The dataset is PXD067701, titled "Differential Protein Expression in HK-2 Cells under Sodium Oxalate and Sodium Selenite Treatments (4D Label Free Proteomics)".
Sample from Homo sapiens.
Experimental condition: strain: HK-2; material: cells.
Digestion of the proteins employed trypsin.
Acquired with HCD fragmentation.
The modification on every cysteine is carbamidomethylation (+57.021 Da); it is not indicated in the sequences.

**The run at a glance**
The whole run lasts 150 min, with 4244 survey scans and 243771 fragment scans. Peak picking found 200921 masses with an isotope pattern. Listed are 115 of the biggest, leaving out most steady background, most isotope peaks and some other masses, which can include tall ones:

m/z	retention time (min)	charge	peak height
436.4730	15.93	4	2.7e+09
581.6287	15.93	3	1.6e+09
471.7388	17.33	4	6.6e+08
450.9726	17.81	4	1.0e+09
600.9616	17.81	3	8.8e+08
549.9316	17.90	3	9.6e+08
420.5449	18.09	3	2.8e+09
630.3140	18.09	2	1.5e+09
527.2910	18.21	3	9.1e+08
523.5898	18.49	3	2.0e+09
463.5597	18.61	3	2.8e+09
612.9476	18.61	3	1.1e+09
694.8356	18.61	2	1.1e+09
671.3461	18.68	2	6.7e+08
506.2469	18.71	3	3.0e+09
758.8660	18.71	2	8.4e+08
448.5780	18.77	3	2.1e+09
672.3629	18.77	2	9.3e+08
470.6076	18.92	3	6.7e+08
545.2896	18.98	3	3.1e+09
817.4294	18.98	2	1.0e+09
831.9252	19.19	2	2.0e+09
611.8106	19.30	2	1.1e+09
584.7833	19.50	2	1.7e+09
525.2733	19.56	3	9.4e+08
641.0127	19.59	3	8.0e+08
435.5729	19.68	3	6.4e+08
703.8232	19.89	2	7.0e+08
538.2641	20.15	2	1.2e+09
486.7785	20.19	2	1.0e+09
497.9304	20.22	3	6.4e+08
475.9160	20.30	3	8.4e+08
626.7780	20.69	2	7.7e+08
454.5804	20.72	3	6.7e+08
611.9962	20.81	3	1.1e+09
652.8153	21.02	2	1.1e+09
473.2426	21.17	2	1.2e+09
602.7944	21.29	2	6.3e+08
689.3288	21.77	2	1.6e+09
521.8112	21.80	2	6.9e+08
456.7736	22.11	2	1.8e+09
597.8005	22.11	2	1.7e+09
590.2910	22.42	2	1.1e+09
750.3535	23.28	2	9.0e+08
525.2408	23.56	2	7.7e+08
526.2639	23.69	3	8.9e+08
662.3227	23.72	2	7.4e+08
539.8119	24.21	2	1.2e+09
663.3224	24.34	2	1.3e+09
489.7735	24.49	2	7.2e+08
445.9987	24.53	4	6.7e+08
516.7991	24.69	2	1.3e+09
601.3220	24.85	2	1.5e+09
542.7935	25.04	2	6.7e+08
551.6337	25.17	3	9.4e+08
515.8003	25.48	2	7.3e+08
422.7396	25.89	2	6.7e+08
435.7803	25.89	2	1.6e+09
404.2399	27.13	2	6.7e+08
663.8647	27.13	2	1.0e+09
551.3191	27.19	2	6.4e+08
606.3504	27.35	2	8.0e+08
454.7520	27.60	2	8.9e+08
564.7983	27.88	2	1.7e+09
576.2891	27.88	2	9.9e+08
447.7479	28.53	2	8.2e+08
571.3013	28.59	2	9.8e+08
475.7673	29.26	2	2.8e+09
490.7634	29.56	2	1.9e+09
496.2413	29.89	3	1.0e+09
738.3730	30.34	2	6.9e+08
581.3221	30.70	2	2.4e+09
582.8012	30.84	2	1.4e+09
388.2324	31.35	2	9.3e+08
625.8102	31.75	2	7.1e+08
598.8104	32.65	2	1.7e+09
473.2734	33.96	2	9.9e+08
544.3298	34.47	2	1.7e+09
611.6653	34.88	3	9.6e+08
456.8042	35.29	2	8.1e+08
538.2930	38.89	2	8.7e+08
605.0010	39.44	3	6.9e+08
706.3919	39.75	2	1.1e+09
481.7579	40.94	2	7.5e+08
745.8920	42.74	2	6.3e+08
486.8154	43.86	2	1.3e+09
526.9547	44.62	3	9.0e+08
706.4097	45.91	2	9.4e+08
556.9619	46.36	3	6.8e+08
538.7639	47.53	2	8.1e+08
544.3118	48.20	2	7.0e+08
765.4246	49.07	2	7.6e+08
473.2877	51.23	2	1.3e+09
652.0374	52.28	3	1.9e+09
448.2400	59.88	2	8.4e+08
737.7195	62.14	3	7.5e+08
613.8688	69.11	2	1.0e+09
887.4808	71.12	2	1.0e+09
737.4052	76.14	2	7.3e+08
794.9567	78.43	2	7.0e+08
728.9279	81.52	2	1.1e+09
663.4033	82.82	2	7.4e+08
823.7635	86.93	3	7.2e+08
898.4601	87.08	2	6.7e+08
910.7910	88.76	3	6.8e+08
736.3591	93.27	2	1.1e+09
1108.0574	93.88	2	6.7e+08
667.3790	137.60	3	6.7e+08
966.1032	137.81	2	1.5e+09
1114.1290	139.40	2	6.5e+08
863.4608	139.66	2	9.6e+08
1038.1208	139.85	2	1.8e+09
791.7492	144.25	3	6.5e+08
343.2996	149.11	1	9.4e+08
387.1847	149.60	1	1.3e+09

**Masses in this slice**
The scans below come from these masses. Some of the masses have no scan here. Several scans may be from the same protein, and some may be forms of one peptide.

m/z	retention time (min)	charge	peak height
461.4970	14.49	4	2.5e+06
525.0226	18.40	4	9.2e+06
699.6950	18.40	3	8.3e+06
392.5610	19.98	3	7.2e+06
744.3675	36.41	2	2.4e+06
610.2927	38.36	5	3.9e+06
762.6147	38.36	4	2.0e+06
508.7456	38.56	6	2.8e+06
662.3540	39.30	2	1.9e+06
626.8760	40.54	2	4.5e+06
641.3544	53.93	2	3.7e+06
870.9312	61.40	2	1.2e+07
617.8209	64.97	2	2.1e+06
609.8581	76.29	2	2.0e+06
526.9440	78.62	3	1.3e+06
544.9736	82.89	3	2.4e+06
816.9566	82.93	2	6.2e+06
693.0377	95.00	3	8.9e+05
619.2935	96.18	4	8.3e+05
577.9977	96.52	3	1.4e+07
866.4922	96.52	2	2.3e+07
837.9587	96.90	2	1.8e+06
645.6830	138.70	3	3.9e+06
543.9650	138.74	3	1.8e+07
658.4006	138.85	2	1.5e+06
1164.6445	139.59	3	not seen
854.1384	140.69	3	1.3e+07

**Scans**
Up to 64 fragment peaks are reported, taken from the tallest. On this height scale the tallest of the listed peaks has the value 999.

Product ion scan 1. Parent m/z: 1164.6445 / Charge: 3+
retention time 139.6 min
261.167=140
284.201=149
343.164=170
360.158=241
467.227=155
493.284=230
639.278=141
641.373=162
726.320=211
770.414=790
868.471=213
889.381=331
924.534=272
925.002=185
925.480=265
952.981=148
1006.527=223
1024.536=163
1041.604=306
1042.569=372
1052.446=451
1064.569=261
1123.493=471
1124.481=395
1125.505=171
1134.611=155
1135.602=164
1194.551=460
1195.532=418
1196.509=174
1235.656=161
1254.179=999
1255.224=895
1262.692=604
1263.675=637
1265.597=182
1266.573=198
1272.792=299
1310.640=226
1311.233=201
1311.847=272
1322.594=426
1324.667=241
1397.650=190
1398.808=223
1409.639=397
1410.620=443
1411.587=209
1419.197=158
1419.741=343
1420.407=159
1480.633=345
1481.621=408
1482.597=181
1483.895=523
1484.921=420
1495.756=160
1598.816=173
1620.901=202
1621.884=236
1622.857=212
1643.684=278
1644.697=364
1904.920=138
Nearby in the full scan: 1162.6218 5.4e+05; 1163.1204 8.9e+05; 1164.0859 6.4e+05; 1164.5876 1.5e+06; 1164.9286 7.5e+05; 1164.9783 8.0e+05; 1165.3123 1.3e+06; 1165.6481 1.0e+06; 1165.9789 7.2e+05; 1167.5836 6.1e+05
Peptide matches:
#1 AIVQDQGCLPGLILFMDHPNPPVVHSALLALR | tentative, 60%
Peak labels: 284.201 [b3+], 868.471 [y16++], 925.002 [y17-H2O++], 925.480 [y17-NH3++], 1254.179 [y23++], 1272.792 [y12+], 1483.895 [y14+], 1620.901 [y15+]
Apparently also in the isolation window: RELELEPGPLQPFDLLYASGAAAYYSGDYER (3+), giving 467.227 [y3+], 1134.611 [b10+], 1480.633 [y14+], 1643.684 [y15+]

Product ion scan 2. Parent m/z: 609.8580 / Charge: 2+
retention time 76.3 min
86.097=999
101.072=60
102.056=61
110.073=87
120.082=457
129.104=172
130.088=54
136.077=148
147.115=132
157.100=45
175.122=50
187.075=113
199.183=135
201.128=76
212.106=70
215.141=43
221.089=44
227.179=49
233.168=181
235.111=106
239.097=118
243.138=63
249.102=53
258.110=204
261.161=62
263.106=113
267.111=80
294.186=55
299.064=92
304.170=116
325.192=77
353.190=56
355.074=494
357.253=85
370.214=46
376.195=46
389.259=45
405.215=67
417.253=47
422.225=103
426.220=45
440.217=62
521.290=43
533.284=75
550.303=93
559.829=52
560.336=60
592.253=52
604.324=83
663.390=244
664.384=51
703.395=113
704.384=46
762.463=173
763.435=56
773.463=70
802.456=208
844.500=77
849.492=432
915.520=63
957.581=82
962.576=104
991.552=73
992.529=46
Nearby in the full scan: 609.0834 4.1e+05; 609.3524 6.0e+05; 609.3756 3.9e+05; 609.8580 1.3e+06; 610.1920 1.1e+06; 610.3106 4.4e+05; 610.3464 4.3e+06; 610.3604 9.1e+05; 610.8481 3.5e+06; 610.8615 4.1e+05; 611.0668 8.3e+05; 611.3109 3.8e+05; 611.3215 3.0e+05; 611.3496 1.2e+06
Peptide matches:
#1 VGFIVVSCPLK | leaning, 70%
Peak labels: 86.097 [immonium L/I], 120.082 [immonium F], 129.104 [a2+], 130.088 [y1-NH3+], 147.115 [y1+], 157.100 [b2+], 304.170 [b3+], 357.253 [y3+], 389.259 [a4+], 417.253 [b4+], 604.324 [y5+], 703.395 [y6+], 802.456 [y7+], 915.520 [y8+]

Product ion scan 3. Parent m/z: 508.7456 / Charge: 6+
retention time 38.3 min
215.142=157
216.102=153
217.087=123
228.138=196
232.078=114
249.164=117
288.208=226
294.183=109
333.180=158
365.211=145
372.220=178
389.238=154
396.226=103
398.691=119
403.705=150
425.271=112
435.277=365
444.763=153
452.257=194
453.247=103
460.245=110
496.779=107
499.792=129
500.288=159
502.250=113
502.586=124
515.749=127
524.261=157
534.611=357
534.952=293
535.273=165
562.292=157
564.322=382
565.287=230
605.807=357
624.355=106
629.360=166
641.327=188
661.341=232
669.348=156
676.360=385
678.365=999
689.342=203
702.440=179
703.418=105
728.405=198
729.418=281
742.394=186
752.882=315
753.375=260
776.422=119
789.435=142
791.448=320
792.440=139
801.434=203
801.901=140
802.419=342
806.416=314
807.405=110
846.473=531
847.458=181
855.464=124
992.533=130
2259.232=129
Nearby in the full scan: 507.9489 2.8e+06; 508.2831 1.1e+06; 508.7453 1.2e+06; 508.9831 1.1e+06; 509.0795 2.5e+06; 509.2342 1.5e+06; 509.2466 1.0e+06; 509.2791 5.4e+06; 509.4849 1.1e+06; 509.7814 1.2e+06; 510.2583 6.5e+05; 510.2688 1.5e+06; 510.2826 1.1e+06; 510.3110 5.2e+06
Peptide matches:
#1 GAPETLHSMFSQCPPDYHHIHTEISR | tentative, 60%
Peak labels: 496.779 [y8++], 502.250 [y12+++], 502.586 [y12+++ 13C], 534.611 [y13+++], 565.287 [y9++], 742.394 [y6+], 752.882 [y12++], 855.464 [y7+], 992.533 [y8+]

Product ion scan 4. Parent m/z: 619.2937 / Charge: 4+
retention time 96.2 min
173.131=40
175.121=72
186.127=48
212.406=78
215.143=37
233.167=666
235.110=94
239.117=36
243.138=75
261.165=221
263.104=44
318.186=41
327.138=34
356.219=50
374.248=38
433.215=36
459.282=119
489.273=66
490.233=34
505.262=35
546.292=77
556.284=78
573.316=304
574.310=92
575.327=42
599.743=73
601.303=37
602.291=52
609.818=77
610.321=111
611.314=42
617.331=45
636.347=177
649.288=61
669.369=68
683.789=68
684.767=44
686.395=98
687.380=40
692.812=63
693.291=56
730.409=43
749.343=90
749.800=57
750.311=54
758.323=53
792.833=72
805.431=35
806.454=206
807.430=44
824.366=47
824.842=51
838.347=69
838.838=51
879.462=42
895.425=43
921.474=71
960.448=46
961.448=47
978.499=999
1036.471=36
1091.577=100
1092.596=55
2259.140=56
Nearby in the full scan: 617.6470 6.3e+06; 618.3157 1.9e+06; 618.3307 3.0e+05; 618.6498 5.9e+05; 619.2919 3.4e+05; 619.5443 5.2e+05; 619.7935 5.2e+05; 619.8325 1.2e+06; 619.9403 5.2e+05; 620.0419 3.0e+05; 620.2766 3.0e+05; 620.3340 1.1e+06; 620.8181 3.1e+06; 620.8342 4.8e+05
Peptide matches:
#1 HTDEMFWNHVSMCILNGGGIR | fairly confident, 90%
Peak labels: 175.121 [y1+], 239.117 [b2+], 556.284 [y6-NH3+], 573.316 [y6+], 599.743 [b9++], 649.288 [b10++], 669.369 [y7-NH3+], 683.789 [b11-H2O++], 686.395 [y7+], 749.800 [b12-NH3++], 758.323 [b12++], 838.347 [b13++]

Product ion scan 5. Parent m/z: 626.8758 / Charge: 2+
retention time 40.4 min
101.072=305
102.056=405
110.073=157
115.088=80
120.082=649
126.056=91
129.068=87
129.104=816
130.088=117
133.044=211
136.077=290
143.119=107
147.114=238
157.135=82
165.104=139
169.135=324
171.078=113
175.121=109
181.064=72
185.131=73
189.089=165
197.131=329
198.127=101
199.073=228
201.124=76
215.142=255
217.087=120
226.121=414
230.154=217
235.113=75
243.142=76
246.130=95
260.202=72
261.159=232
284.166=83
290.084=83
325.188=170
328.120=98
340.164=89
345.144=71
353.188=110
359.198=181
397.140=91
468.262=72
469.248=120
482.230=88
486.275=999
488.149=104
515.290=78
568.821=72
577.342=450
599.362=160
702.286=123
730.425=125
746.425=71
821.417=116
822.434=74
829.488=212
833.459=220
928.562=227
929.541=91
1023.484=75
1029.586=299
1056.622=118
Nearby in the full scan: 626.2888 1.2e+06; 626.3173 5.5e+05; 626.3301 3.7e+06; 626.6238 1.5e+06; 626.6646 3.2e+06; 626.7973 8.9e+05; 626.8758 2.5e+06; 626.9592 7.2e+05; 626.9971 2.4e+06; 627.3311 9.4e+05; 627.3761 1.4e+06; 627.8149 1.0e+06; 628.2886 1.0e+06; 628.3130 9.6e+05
Peptide matches:
#1 VPQVVNVQELK | confident, 99%
Peak labels: 101.072 [immonium Q], 102.056 [immonium E], 129.104 [y1-H2O+], 130.088 [y1-NH3+], 147.114 [y1+], 169.135 [a2+], 197.131 [b2+], 260.202 [y2+], 325.188 [b3+], 568.821 [y10-NH3++], 577.342 [y10++], 730.425 [y6+], 829.488 [y7+], 928.562 [y8+], 1056.622 [y9+]

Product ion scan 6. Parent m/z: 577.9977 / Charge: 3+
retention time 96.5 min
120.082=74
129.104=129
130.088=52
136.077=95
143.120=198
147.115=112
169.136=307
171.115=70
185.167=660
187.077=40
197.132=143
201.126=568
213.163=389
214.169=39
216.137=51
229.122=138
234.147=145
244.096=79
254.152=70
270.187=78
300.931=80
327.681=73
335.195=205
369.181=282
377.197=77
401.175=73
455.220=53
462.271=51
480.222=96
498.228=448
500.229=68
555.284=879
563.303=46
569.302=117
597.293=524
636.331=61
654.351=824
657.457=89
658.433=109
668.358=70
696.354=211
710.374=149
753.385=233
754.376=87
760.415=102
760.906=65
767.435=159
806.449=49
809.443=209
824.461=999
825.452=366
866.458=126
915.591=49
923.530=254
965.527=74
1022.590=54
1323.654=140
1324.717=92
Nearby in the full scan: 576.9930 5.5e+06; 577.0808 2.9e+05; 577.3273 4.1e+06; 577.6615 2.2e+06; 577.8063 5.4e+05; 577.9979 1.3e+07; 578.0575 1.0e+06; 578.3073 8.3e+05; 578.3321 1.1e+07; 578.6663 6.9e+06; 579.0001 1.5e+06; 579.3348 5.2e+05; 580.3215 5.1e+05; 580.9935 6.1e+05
Peptide matches:
#1 VLPVGDEVVGIVGYTSK | confident, 99%
Peak labels: 129.104 [y1-H2O+], 130.088 [y1-NH3+], 136.077 [immonium Y], 143.120 [int(GI-CO)], 147.115 [y1+], 169.136 [int(PV-CO)], 171.115 [int(GI)], 185.167 [a2+], 197.132 [int(PV)], 201.126 [int(EV-CO)], 213.163 [b2+], 216.137 [y2-H2O+], 229.122 [int(EV)], 234.147 [y2+], 254.152 [int(PVG)], 327.681 [y6++], 335.195 [y3+], 369.181 [int(PVGD)], 462.271 [y9++], 498.228 [int(PVGDE)], 555.284 [y5+], 597.293 [int(PVGDEV)], 636.331 [y6-H2O+], 654.351 [y6+], 710.374 [b7+], 760.415 [y15++], 767.435 [y7+], 806.449 [y8-H2O+], 809.443 [b8+], 824.461 [y8+], 923.530 [y9+], 965.527 [b10+], 1022.590 [y10+], 1323.654 [y13+]

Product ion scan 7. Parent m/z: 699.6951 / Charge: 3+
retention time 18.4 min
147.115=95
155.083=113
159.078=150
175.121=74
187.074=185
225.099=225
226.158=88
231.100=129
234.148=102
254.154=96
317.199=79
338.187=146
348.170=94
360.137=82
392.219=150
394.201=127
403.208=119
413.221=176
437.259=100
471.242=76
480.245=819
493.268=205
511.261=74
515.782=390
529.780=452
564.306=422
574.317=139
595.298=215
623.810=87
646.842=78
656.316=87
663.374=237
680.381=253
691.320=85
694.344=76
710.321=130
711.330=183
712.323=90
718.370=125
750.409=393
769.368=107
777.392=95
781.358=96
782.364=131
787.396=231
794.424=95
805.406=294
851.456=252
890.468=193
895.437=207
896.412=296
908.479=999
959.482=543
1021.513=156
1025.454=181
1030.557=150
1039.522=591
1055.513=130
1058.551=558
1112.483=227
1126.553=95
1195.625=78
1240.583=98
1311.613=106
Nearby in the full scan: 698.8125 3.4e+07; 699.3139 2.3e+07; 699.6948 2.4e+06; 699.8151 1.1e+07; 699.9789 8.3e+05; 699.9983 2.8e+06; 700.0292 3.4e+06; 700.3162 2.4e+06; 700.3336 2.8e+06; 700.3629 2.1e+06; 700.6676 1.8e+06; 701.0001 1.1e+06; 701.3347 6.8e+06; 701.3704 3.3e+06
Peptide matches:
#1 SHLVHGSSPGVMGTSVATSASK | confident, 99%
Peak labels: 147.115 [y1+], 155.083 [int(PG)], 159.078 [int(GT)], 225.099 [b2+], 234.148 [y2+], 254.154 [int(PGV)], 338.187 [b3+], 392.219 [y4+], 394.201 [b8-H2O++], 403.208 [b8++], 437.259 [b4+], 471.242 [b10-H2O++], 480.245 [b10++], 493.268 [y5+], 511.261 [y11-H2O++], 529.780 [b11++], 564.306 [y6+], 574.317 [b5+], 595.298 [b12++], 623.810 [b13++], 646.842 [y14++], 663.374 [y7+], 718.370 [b7+], 750.409 [y8+], 787.396 [b8-H2O+], 805.406 [b8+], 851.456 [y9+], 890.468 [y10-H2O+], 908.479 [y10+], 959.482 [b10+], 1021.513 [y11-H2O+], 1030.557 [a11+], 1039.522 [y11+], 1058.551 [b11+]

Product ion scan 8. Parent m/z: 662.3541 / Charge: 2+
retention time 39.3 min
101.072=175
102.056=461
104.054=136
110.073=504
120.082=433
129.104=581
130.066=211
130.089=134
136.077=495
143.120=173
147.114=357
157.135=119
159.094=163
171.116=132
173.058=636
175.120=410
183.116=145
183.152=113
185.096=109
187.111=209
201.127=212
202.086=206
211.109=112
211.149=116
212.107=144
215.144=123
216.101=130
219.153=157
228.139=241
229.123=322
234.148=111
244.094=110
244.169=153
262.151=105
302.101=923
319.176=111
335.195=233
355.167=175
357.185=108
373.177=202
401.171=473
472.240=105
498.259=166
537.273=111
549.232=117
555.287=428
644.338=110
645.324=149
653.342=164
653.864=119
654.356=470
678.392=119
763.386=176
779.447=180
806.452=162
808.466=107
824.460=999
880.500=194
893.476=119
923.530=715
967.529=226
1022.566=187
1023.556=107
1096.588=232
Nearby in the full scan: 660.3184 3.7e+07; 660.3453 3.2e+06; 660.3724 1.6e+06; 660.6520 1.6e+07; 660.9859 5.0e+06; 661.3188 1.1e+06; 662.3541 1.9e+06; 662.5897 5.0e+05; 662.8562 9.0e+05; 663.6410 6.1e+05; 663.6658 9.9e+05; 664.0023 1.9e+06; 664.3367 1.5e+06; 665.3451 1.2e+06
Relative to scan 6, the neutral mass is about 408.28 Da lighter. Recurring here: that scan's y1+, y2+, y3+, y5+, y6+, y8+ and y9+. Moved by the same mass: scan 6's b7+ to 302.101 (b3+ here), b8+ to 401.171 (b4+ here).
Peptide matches:
#1 GDEVVGIVGYTSK | confident, 99%
Peak labels: 102.056 [immonium E], 129.104 [y1-H2O+], 130.089 [y1-NH3+], 136.077 [immonium Y], 143.120 [int(GI-CO)], 147.114 [y1+], 171.116 [int(GI)], 173.058 [b2+], 201.127 [int(EV-CO)], 211.109 [int(EV-H2O)], 229.123 [int(EV)], 234.148 [y2+], 302.101 [b3+], 335.195 [y3+], 373.177 [a4+], 401.171 [b4+], 498.259 [y4+], 537.273 [y5-H2O+], 555.287 [y5+], 653.342 [precursor-H2O++], 654.356 [y6+], 806.452 [y8-H2O+], 824.460 [y8+], 923.530 [y9+]

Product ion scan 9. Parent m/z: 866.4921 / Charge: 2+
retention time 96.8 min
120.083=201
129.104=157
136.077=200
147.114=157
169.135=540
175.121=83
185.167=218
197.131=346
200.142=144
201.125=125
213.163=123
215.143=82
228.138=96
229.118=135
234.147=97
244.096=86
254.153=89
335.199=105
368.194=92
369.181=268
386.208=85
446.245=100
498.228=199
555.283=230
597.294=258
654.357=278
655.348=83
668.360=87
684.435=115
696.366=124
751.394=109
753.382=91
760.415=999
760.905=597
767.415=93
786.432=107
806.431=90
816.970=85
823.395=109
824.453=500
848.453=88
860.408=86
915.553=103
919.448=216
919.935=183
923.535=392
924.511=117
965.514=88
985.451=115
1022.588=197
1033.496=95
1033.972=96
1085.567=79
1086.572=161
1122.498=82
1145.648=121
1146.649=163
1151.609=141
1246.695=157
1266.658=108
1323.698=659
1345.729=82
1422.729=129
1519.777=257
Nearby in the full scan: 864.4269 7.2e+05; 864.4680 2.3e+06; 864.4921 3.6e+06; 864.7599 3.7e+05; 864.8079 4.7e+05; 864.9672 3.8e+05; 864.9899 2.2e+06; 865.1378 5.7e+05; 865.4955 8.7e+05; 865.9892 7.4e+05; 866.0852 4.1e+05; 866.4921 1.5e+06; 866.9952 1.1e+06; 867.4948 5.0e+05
The same neutral mass as scan 6, in a different charge state and at about the same time. Recurring here: that scan's y2+, y3+, y5+, y6+, y8+, y9+, y10+ and y15++.
Peptide matches:
#1 VLPVGDEVVGIVGYTSK | confident, 99%
Peak labels: 129.104 [y1-H2O+], 136.077 [immonium Y], 147.114 [y1+], 169.135 [int(PV-CO)], 185.167 [a2+], 197.131 [int(PV)], 201.125 [int(EV-CO)], 213.163 [b2+], 229.118 [int(EV)], 234.147 [y2+], 254.153 [int(PVG)], 335.199 [y3+], 369.181 [int(PVGD)], 555.283 [y5+], 597.294 [int(PVGDEV)], 654.357 [y6+], 751.394 [y15-H2O++], 760.415 [y15++], 767.415 [y7+], 806.431 [y8-H2O+], 824.453 [y8+], 923.535 [y9+], 965.514 [b10+], 1022.588 [y10+], 1151.609 [y11+], 1266.658 [y12+], 1323.698 [y13+], 1422.729 [y14+], 1519.777 [y15+]

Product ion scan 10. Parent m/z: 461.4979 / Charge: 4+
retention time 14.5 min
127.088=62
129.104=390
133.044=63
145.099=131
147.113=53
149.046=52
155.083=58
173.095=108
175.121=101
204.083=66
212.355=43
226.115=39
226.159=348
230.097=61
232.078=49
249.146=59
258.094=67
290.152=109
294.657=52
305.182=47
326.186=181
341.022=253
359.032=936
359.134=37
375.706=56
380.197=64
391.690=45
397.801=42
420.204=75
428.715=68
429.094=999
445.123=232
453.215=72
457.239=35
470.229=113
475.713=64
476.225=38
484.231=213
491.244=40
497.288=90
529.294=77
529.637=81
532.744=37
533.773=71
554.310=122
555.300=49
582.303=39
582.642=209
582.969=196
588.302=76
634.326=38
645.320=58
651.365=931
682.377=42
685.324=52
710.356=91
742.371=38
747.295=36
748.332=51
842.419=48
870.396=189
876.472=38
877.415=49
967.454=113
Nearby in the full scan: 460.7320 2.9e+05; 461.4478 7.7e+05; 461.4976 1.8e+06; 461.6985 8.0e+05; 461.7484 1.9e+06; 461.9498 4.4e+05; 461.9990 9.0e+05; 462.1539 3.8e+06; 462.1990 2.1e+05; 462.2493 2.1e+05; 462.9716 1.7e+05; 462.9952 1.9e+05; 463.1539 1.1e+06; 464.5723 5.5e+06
Peptide matches:
#1 PCGVRPDGQPKPGPQPR | confident, 99%
Peak labels: 133.044 [immonium C(cam)], 175.121 [y1+], 230.097 [a2+], 249.146 [y4++], 258.094 [b2+], 326.186 [y6++], 380.197 [int(PGPQ)], 391.690 [b7++], 420.204 [b8++], 457.239 [precursor-NH3++++], 475.713 [b9-NH3++], 484.231 [b9++], 497.288 [y4+], 529.294 [y15+++], 554.310 [y5+], 582.642 [y16+++], 651.365 [y6+], 967.454 [b9+]

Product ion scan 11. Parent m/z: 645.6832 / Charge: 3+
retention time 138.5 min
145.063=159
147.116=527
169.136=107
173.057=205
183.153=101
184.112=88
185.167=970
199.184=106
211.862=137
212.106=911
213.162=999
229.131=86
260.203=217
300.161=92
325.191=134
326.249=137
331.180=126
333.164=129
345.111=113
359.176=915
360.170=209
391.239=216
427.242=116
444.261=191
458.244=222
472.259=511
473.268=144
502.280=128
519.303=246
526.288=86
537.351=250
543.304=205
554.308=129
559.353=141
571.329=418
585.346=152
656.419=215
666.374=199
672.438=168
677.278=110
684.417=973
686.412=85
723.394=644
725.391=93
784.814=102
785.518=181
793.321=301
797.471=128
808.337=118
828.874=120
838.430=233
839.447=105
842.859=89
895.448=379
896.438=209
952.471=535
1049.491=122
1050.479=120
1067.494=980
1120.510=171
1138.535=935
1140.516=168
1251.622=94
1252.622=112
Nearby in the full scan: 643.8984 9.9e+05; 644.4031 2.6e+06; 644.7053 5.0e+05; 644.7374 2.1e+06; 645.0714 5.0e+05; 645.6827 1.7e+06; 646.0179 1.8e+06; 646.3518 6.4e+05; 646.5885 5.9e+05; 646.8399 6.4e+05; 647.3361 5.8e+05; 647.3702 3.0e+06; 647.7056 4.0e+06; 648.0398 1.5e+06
Peptide matches:
#1 VILPNFLAN[Deamidated]GGDGFQMIK | confident, 99%
Peak labels: 145.063 [int(N[Deamidated]G-CO)], 147.116 [y1+], 173.057 [int(N[Deamidated]G)], 184.112 [int(PN-CO)], 185.167 [a2+], 212.106 [int(PN)], 213.162 [b2+], 260.203 [y2+], 300.161 [int(LAN[Deamidated])], 325.191 [int(LPN)], 326.249 [b3+], 345.111 [int(N[Deamidated]GGD)], 359.176 [int(PNF)], 391.239 [y3+], 472.259 [int(LPNF)], 502.280 [y4-NH3+], 519.303 [y4+], 537.351 [b5+], 543.304 [int(PNFLA)], 656.419 [a6+], 666.374 [y5+], 684.417 [b6+], 723.394 [y6+], 838.430 [y7+], 895.448 [y8+], 952.471 [y9+], 1049.491 [y10-H2O+], 1050.479 [y10-NH3+], 1067.494 [y10+], 1120.510 [y11-H2O+], 1138.535 [y11+], 1251.622 [y12+], 1252.622 [b13-NH3+]

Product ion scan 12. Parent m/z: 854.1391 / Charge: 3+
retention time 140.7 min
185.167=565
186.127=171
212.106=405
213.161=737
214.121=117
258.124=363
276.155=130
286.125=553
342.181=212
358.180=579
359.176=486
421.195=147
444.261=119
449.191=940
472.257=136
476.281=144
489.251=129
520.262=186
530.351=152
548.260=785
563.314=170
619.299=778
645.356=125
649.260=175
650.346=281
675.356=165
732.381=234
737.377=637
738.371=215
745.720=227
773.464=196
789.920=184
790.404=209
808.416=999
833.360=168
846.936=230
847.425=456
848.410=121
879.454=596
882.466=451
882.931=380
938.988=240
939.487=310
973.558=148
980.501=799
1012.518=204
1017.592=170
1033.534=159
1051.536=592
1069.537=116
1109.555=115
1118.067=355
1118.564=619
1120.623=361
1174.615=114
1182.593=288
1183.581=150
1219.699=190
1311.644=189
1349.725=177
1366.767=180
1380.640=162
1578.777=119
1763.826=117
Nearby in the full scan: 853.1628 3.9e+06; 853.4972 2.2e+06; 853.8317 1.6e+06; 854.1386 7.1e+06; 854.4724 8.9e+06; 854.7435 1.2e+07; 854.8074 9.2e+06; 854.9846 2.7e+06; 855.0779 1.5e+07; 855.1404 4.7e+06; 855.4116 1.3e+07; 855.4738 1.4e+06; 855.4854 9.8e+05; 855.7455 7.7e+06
Peptide matches:
#1 VILPNFLANGGDGFQMIKDELLR | confident, 99%
Peak labels: 185.167 [a2+], 213.161 [b2+], 645.356 [y5+], 675.356 [y11++], 773.464 [y6+], 846.936 [y15++], 938.988 [y17++], 939.487 [y17++ 13C], 1012.518 [y18++], 1017.592 [y8+], 1069.537 [y19++], 1109.555 [y20-NH3++], 1118.067 [y20++], 1118.564 [y20++ 13C], 1174.615 [y21++], 1349.725 [y11+], 1578.777 [y14+]

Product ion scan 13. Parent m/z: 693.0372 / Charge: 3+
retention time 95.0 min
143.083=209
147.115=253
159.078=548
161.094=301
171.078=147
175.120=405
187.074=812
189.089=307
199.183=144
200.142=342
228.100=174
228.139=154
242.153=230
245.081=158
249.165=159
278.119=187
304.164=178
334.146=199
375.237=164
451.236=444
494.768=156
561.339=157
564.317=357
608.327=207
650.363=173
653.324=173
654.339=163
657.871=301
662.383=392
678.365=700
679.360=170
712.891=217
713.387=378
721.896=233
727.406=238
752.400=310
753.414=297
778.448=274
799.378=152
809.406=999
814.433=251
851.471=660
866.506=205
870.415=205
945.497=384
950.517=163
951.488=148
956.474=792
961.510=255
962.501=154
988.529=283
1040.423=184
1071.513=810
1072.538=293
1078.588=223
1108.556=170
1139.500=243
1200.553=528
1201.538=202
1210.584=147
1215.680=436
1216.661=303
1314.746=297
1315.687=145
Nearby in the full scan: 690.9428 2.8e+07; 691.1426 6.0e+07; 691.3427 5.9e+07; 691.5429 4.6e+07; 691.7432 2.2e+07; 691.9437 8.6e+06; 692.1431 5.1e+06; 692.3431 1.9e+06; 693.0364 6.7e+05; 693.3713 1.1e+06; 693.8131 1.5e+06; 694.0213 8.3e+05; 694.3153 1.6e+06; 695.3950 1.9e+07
Peptide matches:
#1 STGEFLQVGGIHVVYDLSR | confident, 99%
Peak labels: 161.094 [a2+], 171.078 [b2-H2O+], 175.120 [y1+], 189.089 [b2+], 228.100 [b3-H2O+], 375.237 [y3+], 494.768 [y8++], 608.327 [y11++], 653.324 [y5+], 654.339 [b13-H2O++], 657.871 [y12++], 712.891 [b14++], 713.387 [y13-NH3++], 721.896 [y13++], 752.400 [y6+], 778.448 [y14++], 851.471 [y7+], 988.529 [y8+], 1072.538 [b11-NH3+], 1314.746 [y12+]

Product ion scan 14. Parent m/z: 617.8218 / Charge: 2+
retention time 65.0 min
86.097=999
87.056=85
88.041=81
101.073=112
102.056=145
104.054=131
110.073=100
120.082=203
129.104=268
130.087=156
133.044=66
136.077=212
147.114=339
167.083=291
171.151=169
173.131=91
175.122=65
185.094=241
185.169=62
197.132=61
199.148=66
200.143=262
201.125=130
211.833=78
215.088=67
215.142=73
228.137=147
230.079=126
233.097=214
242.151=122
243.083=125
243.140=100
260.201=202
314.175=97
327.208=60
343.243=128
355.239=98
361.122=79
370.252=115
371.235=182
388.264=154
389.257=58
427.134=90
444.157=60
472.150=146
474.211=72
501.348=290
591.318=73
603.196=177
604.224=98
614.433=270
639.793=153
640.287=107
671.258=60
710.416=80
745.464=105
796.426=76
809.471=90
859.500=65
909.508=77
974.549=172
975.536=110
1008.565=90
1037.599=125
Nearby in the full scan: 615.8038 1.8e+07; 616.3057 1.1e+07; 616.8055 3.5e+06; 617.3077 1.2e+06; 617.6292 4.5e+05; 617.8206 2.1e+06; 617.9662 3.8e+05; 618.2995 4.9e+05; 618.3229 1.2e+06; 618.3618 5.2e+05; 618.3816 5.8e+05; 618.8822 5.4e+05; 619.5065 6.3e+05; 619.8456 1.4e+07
Peptide matches:
#1 EMDNMLIQIK | confident, 99%
Peak labels: 86.097 [immonium L/I], 87.056 [immonium N], 88.041 [immonium D], 101.073 [immonium Q], 102.056 [a1+], 104.054 [immonium M], 129.104 [y1-H2O+], 130.087 [y1-NH3+], 147.114 [y1+], 230.079 [int(DN)], 233.097 [a2+], 243.083 [b2-H2O+], 260.201 [y2+], 355.239 [int(LIQ)], 361.122 [int(MDN)], 370.252 [y3-H2O+], 371.235 [y3-NH3+], 388.264 [y3+], 472.150 [b4-H2O+], 474.211 [int(DNML)], 501.348 [y4+], 603.196 [b5-H2O+], 614.433 [y5+], 745.464 [y6+], 974.549 [y8+]

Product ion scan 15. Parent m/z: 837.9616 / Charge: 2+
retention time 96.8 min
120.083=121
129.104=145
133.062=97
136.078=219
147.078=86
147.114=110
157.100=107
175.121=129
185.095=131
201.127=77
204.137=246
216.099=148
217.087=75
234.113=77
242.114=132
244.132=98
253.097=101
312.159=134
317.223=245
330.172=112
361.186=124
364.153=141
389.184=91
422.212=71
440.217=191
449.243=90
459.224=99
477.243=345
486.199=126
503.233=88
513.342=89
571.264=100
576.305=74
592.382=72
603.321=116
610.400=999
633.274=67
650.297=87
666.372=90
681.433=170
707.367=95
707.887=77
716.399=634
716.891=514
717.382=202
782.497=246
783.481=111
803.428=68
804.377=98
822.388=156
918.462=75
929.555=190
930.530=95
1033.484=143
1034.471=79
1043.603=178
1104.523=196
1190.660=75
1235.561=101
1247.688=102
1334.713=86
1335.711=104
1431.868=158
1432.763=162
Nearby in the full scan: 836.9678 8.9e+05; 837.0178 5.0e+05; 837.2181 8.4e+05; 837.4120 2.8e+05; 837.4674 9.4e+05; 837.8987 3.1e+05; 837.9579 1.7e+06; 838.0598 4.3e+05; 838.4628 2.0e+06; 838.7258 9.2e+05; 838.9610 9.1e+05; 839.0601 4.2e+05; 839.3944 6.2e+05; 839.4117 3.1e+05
Peptide matches:
#1 SGVPSGFNFTAPPVLGK | confident, 99%
Peak labels: 120.083 [immonium F], 129.104 [y1-H2O+], 147.114 [y1+], 204.137 [y2+], 242.114 [int(PSG)], 244.132 [b3+], 317.223 [y3+], 389.184 [int(PSGF)], 503.233 [int(PSGFN)], 513.342 [y5+], 610.400 [y6+], 650.297 [int(PSGFNF)], 681.433 [y7+], 707.887 [y14-NH3++], 716.399 [y14++], 782.497 [y8+], 929.555 [y9+], 1043.603 [y10+], 1190.660 [y11+], 1247.688 [y12+], 1334.713 [y13+], 1335.711 [y13+ 13C]

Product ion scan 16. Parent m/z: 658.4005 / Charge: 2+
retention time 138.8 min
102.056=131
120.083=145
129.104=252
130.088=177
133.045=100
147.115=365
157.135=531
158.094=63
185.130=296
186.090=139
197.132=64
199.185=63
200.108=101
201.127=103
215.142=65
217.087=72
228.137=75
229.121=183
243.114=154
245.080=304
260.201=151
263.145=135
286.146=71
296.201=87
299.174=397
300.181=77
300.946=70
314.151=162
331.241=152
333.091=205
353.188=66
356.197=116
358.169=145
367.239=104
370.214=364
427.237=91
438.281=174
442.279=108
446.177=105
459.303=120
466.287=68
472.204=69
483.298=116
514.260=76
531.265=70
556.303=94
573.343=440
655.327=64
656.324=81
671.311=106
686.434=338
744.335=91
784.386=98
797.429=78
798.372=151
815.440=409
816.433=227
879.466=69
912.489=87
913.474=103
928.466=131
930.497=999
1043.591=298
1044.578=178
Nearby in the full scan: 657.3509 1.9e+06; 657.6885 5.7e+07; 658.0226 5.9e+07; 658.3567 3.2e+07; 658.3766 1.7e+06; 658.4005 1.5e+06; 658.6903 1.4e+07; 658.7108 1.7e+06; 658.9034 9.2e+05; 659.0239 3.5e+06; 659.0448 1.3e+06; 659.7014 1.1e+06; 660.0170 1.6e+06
Peptide matches: not identified

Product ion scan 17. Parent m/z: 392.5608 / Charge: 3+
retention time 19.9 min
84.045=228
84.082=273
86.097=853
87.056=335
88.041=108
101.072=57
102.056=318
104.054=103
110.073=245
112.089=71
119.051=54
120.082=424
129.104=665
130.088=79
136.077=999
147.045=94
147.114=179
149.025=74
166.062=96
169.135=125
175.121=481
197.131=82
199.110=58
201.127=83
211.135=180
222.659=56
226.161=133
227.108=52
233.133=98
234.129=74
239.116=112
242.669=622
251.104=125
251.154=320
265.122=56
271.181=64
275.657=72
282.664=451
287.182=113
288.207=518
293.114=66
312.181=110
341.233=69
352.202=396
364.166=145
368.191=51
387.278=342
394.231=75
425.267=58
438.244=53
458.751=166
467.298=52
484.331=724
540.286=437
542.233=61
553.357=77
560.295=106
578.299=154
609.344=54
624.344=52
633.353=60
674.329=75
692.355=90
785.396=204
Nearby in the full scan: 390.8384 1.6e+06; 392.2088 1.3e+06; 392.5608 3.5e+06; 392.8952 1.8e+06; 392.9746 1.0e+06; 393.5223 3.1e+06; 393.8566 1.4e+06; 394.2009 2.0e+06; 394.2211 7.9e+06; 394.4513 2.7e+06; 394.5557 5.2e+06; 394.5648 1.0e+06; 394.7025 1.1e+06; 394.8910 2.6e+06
Peptide matches:
#1 IHTPENPVIR | confident, 99%
Peak labels: 84.045 [immonium E-H2O], 86.097 [immonium L/I], 87.056 [immonium N], 102.056 [immonium E], 110.073 [immonium H], 112.089 [immonium R-NH3], 175.121 [y1+], 242.669 [y4++], 251.154 [b2+], 271.181 [y2-NH3+], 288.207 [y2+], 352.202 [b3+], 387.278 [y3+], 484.331 [y4+], 560.295 [b5-H2O+], 578.299 [b5+], 674.329 [b6-H2O+]

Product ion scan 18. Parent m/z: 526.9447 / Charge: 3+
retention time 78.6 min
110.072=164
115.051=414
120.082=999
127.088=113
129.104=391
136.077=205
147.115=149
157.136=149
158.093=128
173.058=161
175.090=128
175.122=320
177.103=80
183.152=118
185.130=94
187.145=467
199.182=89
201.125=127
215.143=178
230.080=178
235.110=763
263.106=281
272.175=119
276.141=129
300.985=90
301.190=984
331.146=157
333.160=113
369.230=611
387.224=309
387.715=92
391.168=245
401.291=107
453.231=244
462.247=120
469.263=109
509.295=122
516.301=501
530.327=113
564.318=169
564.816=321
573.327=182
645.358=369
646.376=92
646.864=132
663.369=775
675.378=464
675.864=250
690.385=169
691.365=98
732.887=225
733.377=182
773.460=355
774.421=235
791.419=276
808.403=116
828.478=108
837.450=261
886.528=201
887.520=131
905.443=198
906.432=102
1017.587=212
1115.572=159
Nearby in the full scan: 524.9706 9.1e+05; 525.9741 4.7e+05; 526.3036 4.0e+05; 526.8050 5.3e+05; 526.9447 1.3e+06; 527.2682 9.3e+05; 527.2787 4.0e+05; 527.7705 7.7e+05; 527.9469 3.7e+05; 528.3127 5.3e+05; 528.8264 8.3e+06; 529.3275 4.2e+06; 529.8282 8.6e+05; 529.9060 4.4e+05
Relative to scan 12, the neutral mass is about 981.58 Da lighter. The peaks in common include that scan's y5+, y6+ and y8+.
Peptide matches:
#1 GGDGFQMIKDELLR | confident, 99%
Peak labels: 115.051 [b2+], 120.082 [immonium F], 158.093 [y1-NH3+], 175.122 [y1+], 230.080 [b3+], 333.160 [int(GFQ)], 401.291 [y3+], 509.295 [y8++], 530.327 [y4+], 564.318 [y9-H2O++], 564.816 [y9-NH3++], 573.327 [y9++], 645.358 [y5+], 646.864 [y10++], 675.378 [y11++], 732.887 [y12++], 773.460 [y6+], 1017.587 [y8+]

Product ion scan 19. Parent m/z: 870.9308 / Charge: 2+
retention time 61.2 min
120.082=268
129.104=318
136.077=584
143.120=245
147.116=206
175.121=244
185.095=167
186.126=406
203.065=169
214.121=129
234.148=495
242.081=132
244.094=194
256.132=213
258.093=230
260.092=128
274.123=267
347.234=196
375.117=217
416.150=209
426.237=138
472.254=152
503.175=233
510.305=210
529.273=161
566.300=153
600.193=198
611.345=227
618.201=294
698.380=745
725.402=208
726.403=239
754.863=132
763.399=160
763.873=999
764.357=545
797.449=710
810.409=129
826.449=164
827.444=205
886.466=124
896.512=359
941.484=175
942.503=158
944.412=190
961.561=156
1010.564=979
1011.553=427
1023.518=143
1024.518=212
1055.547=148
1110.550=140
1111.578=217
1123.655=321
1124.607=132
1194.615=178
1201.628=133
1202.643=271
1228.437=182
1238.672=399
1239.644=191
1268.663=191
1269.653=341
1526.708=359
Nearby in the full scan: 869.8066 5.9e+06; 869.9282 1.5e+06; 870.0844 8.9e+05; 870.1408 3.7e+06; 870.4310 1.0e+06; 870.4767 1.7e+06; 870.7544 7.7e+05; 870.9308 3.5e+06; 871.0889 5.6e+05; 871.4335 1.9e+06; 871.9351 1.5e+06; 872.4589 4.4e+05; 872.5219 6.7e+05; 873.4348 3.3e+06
Peptide matches:
#1 DSGDQDINVVSTYISK | confident, 99%
Peak labels: 129.104 [y1-H2O+], 136.077 [immonium Y], 147.116 [y1+], 203.065 [b2+], 234.148 [y2+], 242.081 [b3-H2O+], 260.092 [b3+], 347.234 [y3+], 375.117 [b4+], 503.175 [b5+], 510.305 [y4+], 600.193 [b6-H2O+], 611.345 [y5+], 618.201 [b6+], 698.380 [y6+], 797.449 [y7+], 896.512 [y8+], 944.412 [b9+], 1010.564 [y9+], 1123.655 [y10+], 1238.672 [y11+]

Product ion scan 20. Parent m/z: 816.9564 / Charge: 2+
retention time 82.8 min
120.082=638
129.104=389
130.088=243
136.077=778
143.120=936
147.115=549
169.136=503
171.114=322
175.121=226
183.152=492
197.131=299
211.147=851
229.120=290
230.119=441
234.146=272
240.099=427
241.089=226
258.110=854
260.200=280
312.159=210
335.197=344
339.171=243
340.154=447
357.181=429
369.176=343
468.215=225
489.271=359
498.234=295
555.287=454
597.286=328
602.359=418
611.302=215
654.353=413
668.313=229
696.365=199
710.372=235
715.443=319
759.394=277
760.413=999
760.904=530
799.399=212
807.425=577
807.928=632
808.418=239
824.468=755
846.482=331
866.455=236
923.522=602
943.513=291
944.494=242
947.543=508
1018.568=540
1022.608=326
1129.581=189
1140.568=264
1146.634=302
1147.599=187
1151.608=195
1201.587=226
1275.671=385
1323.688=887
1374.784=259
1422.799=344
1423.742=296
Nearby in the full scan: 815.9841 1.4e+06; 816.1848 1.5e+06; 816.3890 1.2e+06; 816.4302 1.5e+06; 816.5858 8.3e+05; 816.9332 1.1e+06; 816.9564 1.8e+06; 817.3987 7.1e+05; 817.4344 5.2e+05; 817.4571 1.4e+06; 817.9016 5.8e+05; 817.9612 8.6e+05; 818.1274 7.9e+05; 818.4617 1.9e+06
Relative to scan 9, the neutral mass is about 99.07 Da lighter. Recurring here: that scan's y5+, y6+, y8+, y9+, y10+, y11+, y13+ and y15++. Moved by the same mass: that scan's b10+ to 866.455 (b9+ here).
Peptide matches:
#1 LPVGDEVVGIVGYTSK | confident, 99%
Peak labels: 129.104 [y1-H2O+], 130.088 [y1-NH3+], 136.077 [immonium Y], 143.120 [int(GI-CO)], 147.115 [y1+], 169.136 [int(PV-CO)], 171.114 [int(GI)], 183.152 [a2+], 197.131 [int(PV)], 211.147 [b2+], 229.120 [int(EV)], 234.146 [y2+], 335.197 [y3+], 555.287 [y5+], 611.302 [b6+], 654.353 [y6+], 710.372 [b7+], 760.413 [y15++], 807.425 [y8-NH3+], 807.928 [precursor-H2O++], 808.418 [precursor-NH3++], 824.468 [y8+], 866.455 [b9+], 923.522 [y9+], 1022.608 [y10+], 1151.608 [y11+], 1323.688 [y13+]

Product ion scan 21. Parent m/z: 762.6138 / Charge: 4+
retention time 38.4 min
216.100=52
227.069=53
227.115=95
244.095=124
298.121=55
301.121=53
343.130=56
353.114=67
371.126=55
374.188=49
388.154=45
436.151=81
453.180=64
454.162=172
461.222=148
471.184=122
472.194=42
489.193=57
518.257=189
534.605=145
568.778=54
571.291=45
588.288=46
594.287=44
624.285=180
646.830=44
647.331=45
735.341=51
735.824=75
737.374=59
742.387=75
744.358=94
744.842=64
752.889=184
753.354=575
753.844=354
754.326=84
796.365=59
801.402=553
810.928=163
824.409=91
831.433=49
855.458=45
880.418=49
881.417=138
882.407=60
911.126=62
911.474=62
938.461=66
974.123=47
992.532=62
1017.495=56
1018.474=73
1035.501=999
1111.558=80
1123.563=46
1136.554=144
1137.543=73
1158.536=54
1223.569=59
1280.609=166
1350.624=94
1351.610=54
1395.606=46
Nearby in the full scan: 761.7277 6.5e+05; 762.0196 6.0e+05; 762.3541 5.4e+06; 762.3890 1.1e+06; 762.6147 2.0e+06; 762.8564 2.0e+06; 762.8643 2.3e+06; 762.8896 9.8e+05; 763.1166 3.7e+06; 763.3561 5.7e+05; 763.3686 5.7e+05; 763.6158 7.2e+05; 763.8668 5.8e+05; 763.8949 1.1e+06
Peptide matches:
#1 GAPETLHSMFSQCPPDYHHIHTEISR | fairly confident, 90%
Peak labels: 534.605 [y13+++], 646.830 [y10++], 647.331 [y10++ 13C], 742.387 [y6+], 744.358 [y12-NH3++], 801.402 [y13++], 881.417 [y14++], 992.532 [y8+], 1158.536 [b11+]

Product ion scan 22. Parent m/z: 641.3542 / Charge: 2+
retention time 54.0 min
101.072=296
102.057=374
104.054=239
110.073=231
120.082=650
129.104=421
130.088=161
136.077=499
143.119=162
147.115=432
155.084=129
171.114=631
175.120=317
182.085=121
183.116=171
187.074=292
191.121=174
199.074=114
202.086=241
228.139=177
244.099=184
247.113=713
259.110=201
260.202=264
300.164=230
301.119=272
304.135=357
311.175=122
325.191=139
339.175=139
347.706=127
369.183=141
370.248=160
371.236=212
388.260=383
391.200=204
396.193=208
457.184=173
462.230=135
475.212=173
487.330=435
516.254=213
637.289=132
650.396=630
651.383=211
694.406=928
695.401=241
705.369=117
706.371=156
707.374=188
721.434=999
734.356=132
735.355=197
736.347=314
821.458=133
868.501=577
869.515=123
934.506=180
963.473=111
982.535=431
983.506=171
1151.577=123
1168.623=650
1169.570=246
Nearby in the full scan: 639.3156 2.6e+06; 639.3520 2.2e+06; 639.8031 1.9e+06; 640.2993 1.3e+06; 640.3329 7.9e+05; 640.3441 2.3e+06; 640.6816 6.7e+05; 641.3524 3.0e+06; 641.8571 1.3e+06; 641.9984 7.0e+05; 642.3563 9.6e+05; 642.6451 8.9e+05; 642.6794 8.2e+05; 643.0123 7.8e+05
Peptide matches:
#1 IGENFAYVQIK | confident, 99%
Peak labels: 101.072 [immonium Q], 102.057 [immonium E], 120.082 [immonium F], 129.104 [y1-H2O+], 130.088 [y1-NH3+], 136.077 [immonium Y], 143.119 [a2+], 147.115 [y1+], 171.114 [b2+], 260.202 [y2+], 301.119 [int(GEN)], 370.248 [y3-H2O+], 371.236 [y3-NH3+], 388.260 [y3+], 391.200 [int(YVQ)], 396.193 [b4-H2O+], 487.330 [y4+], 650.396 [y5+], 721.434 [y6+], 868.501 [y7+], 1151.577 [y10-NH3+], 1168.623 [y10+]

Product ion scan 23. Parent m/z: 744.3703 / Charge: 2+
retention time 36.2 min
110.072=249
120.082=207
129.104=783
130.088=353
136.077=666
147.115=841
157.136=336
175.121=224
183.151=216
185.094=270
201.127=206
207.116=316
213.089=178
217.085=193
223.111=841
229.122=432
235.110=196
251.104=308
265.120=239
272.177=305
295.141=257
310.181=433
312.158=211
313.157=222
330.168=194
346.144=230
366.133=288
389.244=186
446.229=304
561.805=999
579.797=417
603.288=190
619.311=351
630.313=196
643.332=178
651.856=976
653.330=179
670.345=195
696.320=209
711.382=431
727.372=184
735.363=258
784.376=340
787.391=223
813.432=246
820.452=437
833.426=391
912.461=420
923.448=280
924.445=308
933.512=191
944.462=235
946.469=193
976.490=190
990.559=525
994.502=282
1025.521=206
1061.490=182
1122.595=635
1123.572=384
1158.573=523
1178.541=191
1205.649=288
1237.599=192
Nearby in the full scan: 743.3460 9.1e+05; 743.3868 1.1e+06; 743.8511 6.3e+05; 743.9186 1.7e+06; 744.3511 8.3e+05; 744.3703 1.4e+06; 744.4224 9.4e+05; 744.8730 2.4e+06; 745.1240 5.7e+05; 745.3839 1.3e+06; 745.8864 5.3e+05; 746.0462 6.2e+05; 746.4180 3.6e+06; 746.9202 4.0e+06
Peptide matches:
#1 SYDPLKMDEVYK | confident, 99%
Peak labels: 129.104 [y1-H2O+], 130.088 [y1-NH3+], 136.077 [immonium Y], 147.115 [y1+], 223.111 [a2+], 251.104 [b2+], 310.181 [y2+], 366.133 [b3+], 561.805 [y9++], 619.311 [y10++], 653.330 [y5+], 735.363 [precursor-H2O++], 784.376 [y6+], 912.461 [y7+], 1025.521 [y8+], 1061.490 [b9-H2O+], 1122.595 [y9+], 1178.541 [b10+], 1237.599 [y10+]

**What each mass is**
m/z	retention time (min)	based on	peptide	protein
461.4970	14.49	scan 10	PCGVRPDGQPKPGPQPR	ATP13A1
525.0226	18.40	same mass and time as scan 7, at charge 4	SHLVHGSSPGVMGTSVATSASK	NUP214
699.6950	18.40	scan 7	SHLVHGSSPGVMGTSVATSASK	NUP214
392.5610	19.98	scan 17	IHTPENPVIR	CYP51A1
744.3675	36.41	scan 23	SYDPLKMDEVYK	NT5E
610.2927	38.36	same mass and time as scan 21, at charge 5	GAPETLHSMFSQCPPDYHHIHTEISR	ATP13A1
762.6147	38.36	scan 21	GAPETLHSMFSQCPPDYHHIHTEISR	ATP13A1
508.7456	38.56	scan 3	GAPETLHSMFSQCPPDYHHIHTEISR (uncertain)	ATP13A1, if the peptide is right
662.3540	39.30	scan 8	GDEVVGIVGYTSK	NT5E
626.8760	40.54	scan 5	VPQVVNVQELK	NUP214
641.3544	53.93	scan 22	IGENFAYVQIK	CYP51A1
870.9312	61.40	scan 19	DSGDQDINVVSTYISK	NT5E
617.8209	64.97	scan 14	EMDNMLIQIK	MRFAP1 (or a close relative)
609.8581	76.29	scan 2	VGFIVVSCPLK (uncertain)	ATP13A1, if the peptide is right
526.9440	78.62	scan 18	GGDGFQMIKDELLR	NT5E
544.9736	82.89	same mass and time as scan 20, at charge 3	LPVGDEVVGIVGYTSK	NT5E
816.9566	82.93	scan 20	LPVGDEVVGIVGYTSK	NT5E
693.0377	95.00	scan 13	STGEFLQVGGIHVVYDLSR	NT5E
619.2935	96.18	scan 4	HTDEMFWNHVSMCILNGGGIR	NT5E
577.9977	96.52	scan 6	VLPVGDEVVGIVGYTSK	NT5E
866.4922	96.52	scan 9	VLPVGDEVVGIVGYTSK	NT5E
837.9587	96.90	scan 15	SGVPSGFNFTAPPVLGK	NUP214
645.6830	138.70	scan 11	VILPNFLAN[Deamidated]GGDGFQMIK	NT5E
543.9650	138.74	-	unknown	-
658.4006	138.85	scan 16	unknown	-
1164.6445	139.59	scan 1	AIVQDQGCLPGLILFMDHPNPPVVHSALLALR (uncertain)	ARMC1, if the peptide is right
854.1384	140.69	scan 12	VILPNFLANGGDGFQMIKDELLR	NT5E

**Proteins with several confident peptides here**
- Scans 4, 6, 8, 9, 11, 12, 13, 18, 19, 20 and 23: 10 peptides of 5'-nucleotidase (NT5E, P21589). These scans cover residues 163-179, 375-395, 445-463, 483-517 and 519-534 of its 574 residues.
- Scans 5, 7 and 15: 3 peptides of Nuclear pore complex protein Nup214 (NUP214, P35658). These scans cover residues 1038-1059, 1119-1129 and 1366-1382 of its 2090 residues.
- Scans 10 and 21: 2 peptides of Endoplasmic reticulum transmembrane helix translocase (ATP13A1, Q9HD20). These scans cover residues 17-33 and 655-680 of its 1204 residues. Scans 2 and 3 may belong here too.
- Scans 17 and 22: 2 peptides of Lanosterol 14-alpha demethylase (CYP51A1, Q16850). These scans cover residues 456-466 and 494-503 of its 509 residues.